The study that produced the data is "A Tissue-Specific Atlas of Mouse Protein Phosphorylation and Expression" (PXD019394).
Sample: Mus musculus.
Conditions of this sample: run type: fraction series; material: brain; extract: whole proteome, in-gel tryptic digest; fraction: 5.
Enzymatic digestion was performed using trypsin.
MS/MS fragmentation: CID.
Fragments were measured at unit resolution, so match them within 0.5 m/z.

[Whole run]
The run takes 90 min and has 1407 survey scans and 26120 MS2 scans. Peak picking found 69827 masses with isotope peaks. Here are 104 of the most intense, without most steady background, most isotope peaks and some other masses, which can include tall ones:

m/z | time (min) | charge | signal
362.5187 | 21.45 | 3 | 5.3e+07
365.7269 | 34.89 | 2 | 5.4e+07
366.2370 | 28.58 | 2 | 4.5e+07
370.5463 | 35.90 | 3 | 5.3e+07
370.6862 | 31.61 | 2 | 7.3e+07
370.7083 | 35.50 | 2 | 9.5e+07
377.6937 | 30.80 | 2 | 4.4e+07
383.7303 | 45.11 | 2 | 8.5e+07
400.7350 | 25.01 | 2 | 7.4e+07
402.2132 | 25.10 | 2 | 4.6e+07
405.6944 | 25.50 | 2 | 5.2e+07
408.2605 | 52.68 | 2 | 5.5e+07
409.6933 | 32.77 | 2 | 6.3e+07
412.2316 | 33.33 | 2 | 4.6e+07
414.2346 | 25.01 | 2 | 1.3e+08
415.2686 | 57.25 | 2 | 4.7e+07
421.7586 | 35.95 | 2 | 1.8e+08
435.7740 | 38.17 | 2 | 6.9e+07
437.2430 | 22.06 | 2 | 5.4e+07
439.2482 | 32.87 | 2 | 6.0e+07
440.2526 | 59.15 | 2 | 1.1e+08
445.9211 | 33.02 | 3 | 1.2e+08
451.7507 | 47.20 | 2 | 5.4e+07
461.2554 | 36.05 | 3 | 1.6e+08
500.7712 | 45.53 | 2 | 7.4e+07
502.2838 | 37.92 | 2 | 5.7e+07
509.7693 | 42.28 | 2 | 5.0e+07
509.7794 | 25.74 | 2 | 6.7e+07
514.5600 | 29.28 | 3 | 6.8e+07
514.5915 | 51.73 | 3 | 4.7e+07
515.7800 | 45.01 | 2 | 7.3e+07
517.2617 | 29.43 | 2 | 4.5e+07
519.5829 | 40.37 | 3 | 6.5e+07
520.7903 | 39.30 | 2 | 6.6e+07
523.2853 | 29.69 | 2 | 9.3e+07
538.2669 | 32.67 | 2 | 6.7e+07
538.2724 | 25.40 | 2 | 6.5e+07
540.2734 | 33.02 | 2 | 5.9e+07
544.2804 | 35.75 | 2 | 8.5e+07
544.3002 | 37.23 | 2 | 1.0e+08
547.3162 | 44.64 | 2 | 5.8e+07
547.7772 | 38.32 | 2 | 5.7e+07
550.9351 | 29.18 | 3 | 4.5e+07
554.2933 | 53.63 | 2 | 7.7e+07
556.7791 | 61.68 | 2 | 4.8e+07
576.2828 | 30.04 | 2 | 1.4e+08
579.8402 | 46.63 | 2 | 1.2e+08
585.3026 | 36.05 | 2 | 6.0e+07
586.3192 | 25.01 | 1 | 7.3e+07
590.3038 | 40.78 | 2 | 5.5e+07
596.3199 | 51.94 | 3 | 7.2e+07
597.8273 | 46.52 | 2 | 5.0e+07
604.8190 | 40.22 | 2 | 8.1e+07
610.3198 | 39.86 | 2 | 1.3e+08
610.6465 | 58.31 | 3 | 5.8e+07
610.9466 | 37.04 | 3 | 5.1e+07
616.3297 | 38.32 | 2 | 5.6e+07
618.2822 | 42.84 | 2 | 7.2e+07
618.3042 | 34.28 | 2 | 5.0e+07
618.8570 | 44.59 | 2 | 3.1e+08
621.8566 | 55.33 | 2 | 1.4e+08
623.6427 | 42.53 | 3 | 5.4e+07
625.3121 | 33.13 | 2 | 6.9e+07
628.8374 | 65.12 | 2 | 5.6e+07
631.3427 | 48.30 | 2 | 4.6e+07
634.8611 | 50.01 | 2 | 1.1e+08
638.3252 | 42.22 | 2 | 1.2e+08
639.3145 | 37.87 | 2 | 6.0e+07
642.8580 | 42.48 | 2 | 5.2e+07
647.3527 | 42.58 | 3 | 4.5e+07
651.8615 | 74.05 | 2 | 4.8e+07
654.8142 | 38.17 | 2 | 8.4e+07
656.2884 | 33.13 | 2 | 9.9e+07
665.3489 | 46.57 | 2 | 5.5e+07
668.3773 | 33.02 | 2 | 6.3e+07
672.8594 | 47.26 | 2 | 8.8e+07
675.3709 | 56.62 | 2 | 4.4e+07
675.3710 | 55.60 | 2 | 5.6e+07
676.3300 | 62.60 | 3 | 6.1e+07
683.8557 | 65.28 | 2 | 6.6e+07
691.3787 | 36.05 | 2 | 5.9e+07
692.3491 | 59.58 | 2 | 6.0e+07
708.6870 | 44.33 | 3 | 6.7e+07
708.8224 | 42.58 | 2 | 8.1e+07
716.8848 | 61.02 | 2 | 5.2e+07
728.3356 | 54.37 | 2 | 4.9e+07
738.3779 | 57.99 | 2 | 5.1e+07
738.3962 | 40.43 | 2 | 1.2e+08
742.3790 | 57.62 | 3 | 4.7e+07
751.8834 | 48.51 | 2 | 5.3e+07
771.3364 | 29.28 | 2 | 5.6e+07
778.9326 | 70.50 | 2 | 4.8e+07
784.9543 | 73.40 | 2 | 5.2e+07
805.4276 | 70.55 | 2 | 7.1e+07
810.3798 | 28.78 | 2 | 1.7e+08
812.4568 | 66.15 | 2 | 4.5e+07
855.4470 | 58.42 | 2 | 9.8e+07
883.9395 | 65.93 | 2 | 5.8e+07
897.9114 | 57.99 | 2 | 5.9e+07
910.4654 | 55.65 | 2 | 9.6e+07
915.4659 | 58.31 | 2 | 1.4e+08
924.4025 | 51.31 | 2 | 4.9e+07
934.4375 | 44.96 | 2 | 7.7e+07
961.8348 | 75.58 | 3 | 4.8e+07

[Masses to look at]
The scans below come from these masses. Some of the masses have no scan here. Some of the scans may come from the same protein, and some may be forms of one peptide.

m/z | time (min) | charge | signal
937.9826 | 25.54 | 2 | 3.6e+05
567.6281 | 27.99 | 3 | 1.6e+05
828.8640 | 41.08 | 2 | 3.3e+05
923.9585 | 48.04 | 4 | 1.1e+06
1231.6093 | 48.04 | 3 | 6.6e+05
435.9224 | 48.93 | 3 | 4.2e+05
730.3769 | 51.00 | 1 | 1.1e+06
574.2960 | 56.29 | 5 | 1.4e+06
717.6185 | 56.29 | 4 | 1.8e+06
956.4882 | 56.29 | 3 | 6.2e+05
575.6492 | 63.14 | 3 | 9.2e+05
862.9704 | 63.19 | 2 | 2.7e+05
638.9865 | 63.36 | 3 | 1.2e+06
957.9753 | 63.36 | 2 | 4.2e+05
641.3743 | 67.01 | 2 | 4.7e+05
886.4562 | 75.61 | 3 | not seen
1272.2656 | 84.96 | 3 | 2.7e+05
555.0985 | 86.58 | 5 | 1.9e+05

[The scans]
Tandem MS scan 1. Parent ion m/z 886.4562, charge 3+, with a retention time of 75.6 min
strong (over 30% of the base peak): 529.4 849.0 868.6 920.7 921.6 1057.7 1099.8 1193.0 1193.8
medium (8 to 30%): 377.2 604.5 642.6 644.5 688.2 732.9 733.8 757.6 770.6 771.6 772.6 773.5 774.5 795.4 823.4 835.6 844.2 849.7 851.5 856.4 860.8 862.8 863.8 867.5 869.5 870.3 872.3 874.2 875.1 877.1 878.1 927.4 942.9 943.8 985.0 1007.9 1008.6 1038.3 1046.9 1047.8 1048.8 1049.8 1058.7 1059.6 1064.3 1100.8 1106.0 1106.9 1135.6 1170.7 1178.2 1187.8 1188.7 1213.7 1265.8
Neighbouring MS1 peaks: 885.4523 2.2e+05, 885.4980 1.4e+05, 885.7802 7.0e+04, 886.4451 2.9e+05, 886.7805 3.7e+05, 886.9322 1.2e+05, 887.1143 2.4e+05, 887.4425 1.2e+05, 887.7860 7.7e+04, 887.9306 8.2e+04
Peptide matches:
1. LC(+57.02)GETEDKLAQELIHFELQVER (0.90)
Ions assigned: y8^2 529.4, y10^2 642.6, y5 644.5, b12^2 688.2, y6 773.5, y21^3 849.0, y7 920.7, y7 13C 921.6, y15^2 927.4, b17^2 1007.9, y8 1057.7, y8 13C 1058.7, b18^2 1064.3, y18^2 1099.8, y9 1170.7, y20^2 1193.0, y10-H2O 1265.8

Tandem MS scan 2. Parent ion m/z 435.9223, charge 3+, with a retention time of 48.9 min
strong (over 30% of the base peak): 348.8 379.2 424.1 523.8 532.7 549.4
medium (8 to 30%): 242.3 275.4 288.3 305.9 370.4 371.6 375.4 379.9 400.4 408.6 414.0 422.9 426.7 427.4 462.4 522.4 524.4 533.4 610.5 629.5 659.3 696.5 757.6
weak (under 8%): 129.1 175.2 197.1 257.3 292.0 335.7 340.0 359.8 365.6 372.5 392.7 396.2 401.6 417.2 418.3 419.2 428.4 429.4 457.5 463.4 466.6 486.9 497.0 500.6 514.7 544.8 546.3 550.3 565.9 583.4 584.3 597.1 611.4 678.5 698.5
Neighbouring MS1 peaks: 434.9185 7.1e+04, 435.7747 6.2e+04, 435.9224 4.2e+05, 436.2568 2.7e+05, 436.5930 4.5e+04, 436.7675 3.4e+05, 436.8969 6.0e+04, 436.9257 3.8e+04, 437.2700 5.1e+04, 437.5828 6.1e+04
Peptide matches:
1. IKPASLFSSSLR (0.99)
Ions assigned: y1 175.2, b2 242.3, y5^2 275.4, y2 288.3, b6^2 305.9, y6^2 348.8, b7-H2O^2 370.4, y3 375.4, b7^2 379.2, b8-H2O^2 414.0, b8^2 422.9, y4 462.4, y4 13C 463.4, y10^2 532.7, y5 549.4, y5 13C 550.3, y11^2 597.1, b6 610.5, b6 13C 611.4, y6 696.5, b7 757.6

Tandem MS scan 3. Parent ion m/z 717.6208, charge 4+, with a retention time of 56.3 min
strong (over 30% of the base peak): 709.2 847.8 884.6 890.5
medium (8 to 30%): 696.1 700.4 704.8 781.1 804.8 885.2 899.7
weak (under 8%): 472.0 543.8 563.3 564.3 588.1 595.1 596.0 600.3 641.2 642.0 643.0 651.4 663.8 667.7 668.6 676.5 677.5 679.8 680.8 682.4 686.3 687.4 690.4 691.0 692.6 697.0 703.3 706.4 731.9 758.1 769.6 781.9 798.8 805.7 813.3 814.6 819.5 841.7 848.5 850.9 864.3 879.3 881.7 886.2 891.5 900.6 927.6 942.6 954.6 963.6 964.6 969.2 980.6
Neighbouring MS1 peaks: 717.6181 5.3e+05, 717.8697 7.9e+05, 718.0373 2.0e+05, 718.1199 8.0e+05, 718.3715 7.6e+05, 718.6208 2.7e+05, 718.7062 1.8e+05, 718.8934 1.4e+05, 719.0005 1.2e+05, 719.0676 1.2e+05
Peptide matches:
1. AQQEAWVEKPSFGKPLEEHLMISGR (0.99)
Ions assigned: y5 563.3, y5 13C 564.3, y6 676.5, y20^3 781.1, y21^3 804.8, y22^3 847.8, y16^2 899.7

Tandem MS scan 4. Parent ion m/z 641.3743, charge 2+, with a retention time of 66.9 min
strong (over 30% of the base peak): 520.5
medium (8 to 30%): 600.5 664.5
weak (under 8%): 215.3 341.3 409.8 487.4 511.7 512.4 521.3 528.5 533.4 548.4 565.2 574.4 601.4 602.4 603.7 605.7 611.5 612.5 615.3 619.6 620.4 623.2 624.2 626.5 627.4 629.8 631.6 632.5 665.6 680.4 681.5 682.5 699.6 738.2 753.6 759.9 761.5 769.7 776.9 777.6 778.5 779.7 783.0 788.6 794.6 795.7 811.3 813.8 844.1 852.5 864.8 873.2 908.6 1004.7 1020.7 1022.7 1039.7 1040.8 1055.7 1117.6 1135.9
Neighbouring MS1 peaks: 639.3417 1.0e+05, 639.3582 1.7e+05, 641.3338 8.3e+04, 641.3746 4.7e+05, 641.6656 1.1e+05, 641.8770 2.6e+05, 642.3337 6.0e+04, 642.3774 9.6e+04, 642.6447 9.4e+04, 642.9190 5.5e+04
Peptide matches:
1. ELPENVINILK (0.99)
Ions assigned: y4 487.4, y9^2 520.5, y5 600.5, y5 13C 601.4, parent-H2O^2 632.5, b6-H2O 664.5, b6-H2O 13C 665.6, b6 682.5, y6 699.6, y7 813.8, y9 1039.7, y9 13C 1040.8, b10-H2O 1117.6

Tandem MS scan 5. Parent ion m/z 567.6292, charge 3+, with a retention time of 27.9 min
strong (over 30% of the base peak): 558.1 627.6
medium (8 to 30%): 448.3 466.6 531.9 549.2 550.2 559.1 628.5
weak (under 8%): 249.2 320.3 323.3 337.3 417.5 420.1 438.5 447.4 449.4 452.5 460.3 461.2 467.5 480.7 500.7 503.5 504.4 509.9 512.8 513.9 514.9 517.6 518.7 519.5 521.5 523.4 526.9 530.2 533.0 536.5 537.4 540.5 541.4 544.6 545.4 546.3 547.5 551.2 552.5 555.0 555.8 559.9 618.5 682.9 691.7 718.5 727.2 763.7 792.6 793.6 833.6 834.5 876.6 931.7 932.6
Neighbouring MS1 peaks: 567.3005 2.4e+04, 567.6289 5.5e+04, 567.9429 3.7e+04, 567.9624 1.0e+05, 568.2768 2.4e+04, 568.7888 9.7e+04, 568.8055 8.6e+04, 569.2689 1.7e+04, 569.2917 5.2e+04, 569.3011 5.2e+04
Peptide matches:
1. (-17.03)-QHAQPPKPASESSVVR (0.99)
Ions assigned: b2 249.2, b3 320.3, b4 448.3, b4 13C 449.4, y9^2 466.6, b5 545.4, y12^2 627.6, y9 931.7

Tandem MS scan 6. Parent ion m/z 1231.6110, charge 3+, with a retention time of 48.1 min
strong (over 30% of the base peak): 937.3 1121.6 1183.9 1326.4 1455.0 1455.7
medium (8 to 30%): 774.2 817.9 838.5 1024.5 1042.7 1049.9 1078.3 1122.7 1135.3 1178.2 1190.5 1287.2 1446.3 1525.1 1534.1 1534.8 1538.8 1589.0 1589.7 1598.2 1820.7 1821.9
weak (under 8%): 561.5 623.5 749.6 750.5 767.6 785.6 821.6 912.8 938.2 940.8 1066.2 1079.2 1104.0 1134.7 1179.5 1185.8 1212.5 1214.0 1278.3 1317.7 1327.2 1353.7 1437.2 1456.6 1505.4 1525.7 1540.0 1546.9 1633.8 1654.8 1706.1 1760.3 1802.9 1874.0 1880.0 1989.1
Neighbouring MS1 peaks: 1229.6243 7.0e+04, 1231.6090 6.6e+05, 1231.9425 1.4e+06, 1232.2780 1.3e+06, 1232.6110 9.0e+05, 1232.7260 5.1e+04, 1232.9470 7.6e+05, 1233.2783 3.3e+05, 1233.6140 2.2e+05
Peptide matches:
1. GSPGSIQGTPC(+57.02)PGTQLGPQPAASPSQLPADQSPHTLR (0.90)
Ions assigned: y10^2 561.5, y5 623.5, y14^2 774.2, b9 785.6, y7-NH3 821.6, y7 838.5, y18^2 937.3, y9 1024.5, b11 1042.7, y20^2 1049.9, y21^2 1078.3, y10 1121.6, y22^2 1134.7, y35^3 1183.9, y26^2 1326.4, y28^2 1455.0, y29^2 1505.4, y30-H2O^2 1525.1, y30^2 1534.1, b16 1538.8, y14 1546.9, y31-H2O^2 1589.0, y31^2 1598.2, y15 1633.8, b19-H2O 1802.9, b19 1820.7, b19 13C 1821.9, b21 1989.1

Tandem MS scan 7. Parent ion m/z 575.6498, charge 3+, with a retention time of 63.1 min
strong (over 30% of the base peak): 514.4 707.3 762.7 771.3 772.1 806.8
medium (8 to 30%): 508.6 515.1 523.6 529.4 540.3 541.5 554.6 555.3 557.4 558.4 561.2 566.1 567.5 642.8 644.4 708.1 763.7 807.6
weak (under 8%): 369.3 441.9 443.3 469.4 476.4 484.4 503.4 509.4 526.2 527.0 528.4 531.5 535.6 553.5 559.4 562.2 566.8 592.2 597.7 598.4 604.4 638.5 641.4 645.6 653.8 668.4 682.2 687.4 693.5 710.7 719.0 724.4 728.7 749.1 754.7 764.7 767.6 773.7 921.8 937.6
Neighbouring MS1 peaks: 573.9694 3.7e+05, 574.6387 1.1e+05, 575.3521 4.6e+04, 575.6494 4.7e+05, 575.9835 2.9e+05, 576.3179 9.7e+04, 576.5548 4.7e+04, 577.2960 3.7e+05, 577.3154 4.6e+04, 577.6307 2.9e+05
Relative to scan 1, this peptide measures about 932.42 Da lighter. Recurring here: scan 1's y5, y8^2 and y10^2. Shifted by that mass, divided by the ion's charge: scan 1's b17^2 to 541.5 (b9^2 here).
Peptide matches:
1. LAQELIHFELQVER (0.99)
Ions assigned: y12^3 514.4, y8^2 529.4, b9^2 541.5, y10^2 642.8, y5 644.4, b6 668.4, y11^2 707.3, y12^2 771.3, y13^2 806.8

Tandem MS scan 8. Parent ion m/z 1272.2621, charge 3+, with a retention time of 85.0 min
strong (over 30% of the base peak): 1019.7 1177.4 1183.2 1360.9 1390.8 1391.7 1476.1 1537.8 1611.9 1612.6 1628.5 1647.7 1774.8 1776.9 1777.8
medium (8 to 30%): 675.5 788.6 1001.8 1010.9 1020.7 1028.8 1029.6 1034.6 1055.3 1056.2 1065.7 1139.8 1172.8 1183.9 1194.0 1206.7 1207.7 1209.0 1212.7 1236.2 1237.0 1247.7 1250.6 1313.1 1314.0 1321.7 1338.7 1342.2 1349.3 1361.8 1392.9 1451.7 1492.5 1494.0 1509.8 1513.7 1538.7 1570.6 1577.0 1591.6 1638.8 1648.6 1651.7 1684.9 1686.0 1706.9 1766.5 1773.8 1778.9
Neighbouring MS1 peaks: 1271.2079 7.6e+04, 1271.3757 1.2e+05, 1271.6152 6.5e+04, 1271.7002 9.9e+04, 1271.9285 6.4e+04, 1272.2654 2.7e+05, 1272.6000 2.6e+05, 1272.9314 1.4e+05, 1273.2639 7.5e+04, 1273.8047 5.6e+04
Peptide matches:
1. GPLPGVEFVLEHDGEEAPQ(+0.98)QFSEDGDFVIDNLEGK (0.25)
2. GPLPGVEFVLEHDGEEAPQQ(+0.98)FSEDGDFVIDNLEGK (0.15)
3. GPLPGVEFVLEHDGEEAPQQFSEDGDFVIDNLEGK with an M+1 precursor (0.10)
Ions assigned (best match): y6 675.5, y7 788.6, y18^2 1019.7, y9 1034.6, b21^2 1139.8, b22^2 1183.2, y11 1206.7, y11 13C 1207.7, b23^2 or a12 1247.7, y12 1321.7, b13 1390.8, y27^2 1509.8, y14 1537.8, y14 13C 1538.7, b30^2 1628.5, y29^2 1647.7, y15 1684.9, y15 13C 1686.0, y32^2 1774.8, b17 1776.9

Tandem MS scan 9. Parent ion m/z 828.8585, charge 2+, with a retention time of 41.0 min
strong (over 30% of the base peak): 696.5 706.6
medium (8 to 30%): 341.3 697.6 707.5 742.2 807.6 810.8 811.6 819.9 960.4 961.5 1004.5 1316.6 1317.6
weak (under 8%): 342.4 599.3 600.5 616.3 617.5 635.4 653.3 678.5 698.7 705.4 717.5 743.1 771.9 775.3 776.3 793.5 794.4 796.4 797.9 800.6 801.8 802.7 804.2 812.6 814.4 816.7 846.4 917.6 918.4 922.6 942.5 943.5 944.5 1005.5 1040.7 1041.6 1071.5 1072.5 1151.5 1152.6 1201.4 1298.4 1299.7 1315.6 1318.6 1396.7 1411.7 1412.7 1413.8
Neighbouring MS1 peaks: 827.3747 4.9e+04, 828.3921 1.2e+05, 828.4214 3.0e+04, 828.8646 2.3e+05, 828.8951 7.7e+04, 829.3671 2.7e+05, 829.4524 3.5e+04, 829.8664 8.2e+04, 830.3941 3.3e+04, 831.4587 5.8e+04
Peptide matches:
1. SSAPYFSAEC(+57.02)TDPPK (0.90)
Ions assigned: y3 341.3, b6-H2O 635.4, b6 653.3, y12^2 706.6, y6 717.5, y13^2 742.2, b8-H2O 793.5, parent-H2O^2 819.9, y7 846.4, y8 917.6, y8 13C 918.4, b9-H2O 922.6, y9 1004.5, y9 13C 1005.5, y10 1151.5, y10 13C 1152.6, b11 1201.4, b12 1316.6, b12 13C 1317.6, y12 1411.7, y12 13C 1412.7

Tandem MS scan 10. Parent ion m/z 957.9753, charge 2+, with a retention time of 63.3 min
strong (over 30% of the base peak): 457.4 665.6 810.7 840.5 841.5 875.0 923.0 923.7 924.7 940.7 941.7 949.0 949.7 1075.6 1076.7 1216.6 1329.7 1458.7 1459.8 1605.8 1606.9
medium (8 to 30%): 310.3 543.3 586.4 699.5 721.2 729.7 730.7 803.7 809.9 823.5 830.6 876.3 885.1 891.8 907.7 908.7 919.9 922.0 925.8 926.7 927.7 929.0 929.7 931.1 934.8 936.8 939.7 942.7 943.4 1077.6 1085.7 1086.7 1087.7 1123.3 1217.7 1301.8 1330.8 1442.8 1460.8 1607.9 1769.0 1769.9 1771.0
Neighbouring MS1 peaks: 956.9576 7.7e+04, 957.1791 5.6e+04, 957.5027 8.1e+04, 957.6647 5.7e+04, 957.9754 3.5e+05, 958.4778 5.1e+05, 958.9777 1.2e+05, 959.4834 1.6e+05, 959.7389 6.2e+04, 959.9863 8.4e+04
Peptide matches:
1. RPLSVATDNMMLEFYK (0.90)
Ions assigned: y2 310.3, y3 457.4, b10^2 543.3, y4 586.4, b12^2 665.6, y5 699.5, b14^2 803.7, b8-NH3 823.5, y6 830.6, b8 840.5, b8 13C 841.5, b15^2 885.1, parent-H2O^2 949.0, y8 1075.6, y8 13C 1076.7, b10 1085.7, b10 13C 1086.7, b11 1216.6, b11 13C 1217.7, b12 1329.7, b12 13C 1330.8, b13 1458.7, b13 13C 1459.8, b14 1605.8, b14 13C 1606.9, b15 1769.0, b15 13C 1769.9

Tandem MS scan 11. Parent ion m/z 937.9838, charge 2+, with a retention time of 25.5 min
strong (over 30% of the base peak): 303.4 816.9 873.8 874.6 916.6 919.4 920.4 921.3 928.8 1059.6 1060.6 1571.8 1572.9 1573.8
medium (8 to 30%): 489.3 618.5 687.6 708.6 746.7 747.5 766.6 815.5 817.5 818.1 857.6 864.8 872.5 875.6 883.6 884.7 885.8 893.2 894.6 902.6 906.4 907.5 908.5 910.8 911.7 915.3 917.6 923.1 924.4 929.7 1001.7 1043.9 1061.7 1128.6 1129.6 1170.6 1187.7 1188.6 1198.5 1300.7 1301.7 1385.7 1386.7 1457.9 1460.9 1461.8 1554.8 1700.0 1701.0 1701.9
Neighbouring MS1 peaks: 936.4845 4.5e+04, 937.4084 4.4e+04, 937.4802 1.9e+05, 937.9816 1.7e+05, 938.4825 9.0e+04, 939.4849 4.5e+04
Peptide matches:
1. KLTAC(+57.02)LQGQQGAEADKR with an M+1 precursor (0.95)
Ions assigned: y2 303.4, y4 489.3, y5 618.5, b6 687.6, y14^2 766.6, b7 815.5, y15^2 816.9, b8 872.5, y16^2 873.8, y8 874.6, y8 13C 875.6, parent-H2O^2 928.8, y10 1059.6, y10 13C 1060.6, b10 1128.6, b10 13C 1129.6, y11-NH3 1170.6, y11 1187.7, y11 13C 1188.6, y12 1300.7, b13 1385.7, b13 13C 1386.7, y13 1460.9, y13 13C 1461.8, b15-NH3 1554.8, b15 1571.8, b15 13C 1572.9, b16 1700.0, b16 13C 1701.0

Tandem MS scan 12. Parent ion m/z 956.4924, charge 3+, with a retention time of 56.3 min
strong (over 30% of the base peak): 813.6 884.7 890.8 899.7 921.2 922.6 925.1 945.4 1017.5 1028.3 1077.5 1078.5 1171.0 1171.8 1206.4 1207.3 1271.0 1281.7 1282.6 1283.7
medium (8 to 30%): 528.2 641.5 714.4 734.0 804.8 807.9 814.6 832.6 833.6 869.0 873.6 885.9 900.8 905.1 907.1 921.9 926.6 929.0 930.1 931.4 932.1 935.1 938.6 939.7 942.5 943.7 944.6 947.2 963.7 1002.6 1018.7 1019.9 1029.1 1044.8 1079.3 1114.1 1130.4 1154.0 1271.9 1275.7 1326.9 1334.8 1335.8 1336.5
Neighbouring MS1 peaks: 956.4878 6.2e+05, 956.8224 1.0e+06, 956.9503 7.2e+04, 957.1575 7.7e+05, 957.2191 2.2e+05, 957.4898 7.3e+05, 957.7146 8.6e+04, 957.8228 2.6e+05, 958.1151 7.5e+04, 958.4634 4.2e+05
Peptide matches:
1. AQQEAWVEKPSFGKPLEEHLMISGR (0.99)
Ions assigned: b5 528.2, y11^2 641.5, b6 714.4, y13^2 734.0, y21^3 804.8, y7 or b7 813.6, y16^2 899.7, y8 or b8 942.5, y17^2 or b17^2 963.7, y18^2 or b18^2 1028.3, y19^2 1077.5, y20^2 1171.0, y21^2 1206.4, y22^2 1271.0, y11 1281.7, y11 13C 1282.6, y23^2 1334.8

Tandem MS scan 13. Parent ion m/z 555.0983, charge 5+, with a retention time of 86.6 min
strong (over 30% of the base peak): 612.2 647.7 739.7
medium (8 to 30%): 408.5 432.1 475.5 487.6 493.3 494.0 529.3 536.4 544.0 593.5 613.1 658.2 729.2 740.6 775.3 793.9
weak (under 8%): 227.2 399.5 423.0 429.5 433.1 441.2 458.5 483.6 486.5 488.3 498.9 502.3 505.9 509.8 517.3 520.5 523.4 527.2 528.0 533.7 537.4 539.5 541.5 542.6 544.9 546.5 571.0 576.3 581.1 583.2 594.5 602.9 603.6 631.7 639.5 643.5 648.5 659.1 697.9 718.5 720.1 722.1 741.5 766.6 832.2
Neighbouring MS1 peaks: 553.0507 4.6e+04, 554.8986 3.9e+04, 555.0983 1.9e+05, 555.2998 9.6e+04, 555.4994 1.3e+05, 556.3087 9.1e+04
Peptide matches:
1. KPVSHSTVLC(+57.02)IAYEVLEGLHYLNK with an M+1 precursor (0.65)
2. KPVSHSTVLC(+57.02)IAYEVLEGLHYLN(+0.98)K (0.15)
Ions assigned (best match): b12^3 432.1, b9^2 475.5, y12^3 493.3, y9^2 544.0, y10^2 593.5, b11^2 612.2, b12^2 647.7, b13^2 729.2, y12^2 739.7, y13^2 775.3

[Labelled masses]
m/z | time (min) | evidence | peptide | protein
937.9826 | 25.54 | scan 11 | KLTAC(+57.02)LQGQQGAEADKR with an M+1 precursor | Arhgap44
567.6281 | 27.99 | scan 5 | (-17.03)-QHAQPPKPASESSVVR | Tbck
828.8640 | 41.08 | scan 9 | SSAPYFSAEC(+57.02)TDPPK | Tbck
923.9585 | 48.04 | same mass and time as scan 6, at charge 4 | GSPGSIQGTPC(+57.02)PGTQLGPQPAASPSQLPADQSPHTLR | Arhgap44
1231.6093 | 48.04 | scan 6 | GSPGSIQGTPC(+57.02)PGTQLGPQPAASPSQLPADQSPHTLR | Arhgap44
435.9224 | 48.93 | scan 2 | IKPASLFSSSLR | Tbck
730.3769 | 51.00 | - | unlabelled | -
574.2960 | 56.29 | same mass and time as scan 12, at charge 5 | AQQEAWVEKPSFGKPLEEHLMISGR | Arhgap44
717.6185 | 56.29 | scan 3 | AQQEAWVEKPSFGKPLEEHLMISGR | Arhgap44
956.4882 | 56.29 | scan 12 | AQQEAWVEKPSFGKPLEEHLMISGR | Arhgap44
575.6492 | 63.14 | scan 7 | LAQELIHFELQVER | Arhgap44
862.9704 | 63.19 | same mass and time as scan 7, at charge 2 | LAQELIHFELQVER | Arhgap44
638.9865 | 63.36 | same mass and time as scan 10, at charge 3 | RPLSVATDNMMLEFYK | Arhgap44
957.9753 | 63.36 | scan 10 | RPLSVATDNMMLEFYK | Arhgap44
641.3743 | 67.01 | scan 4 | ELPENVINILK | Tbck
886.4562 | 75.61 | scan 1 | LC(+57.02)GETEDKLAQELIHFELQVER | Arhgap44
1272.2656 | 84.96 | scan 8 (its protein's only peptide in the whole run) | GPLPGVEFVLEHDGEEAPQ(+0.98)QFSEDGDFVIDNLEGK (only a guess) | Igsf1, if the peptide is right (rests on one peptide)
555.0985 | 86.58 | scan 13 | KPVSHSTVLC(+57.02)IAYEVLEGLHYLNK with an M+1 precursor (uncertain) | Tbck, if the peptide is right

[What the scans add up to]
- Scans 1, 3, 6, 7, 10, 11 and 12: 6 peptides of Rho GTPase-activating protein 44 (Arhgap44, Q5SSM3). These scans cover residues 49-65, 97-118, 242-266, 490-505 and 605-641 of its 814 residues.
- Scans 2, 4, 5 and 9: 4 peptides of TBC domain-containing protein kinase-like protein (Tbck, Q8BM85). These scans cover residues 241-251, 284-295 and 712-742 of its 893 residues. Scan 13 may belong here too.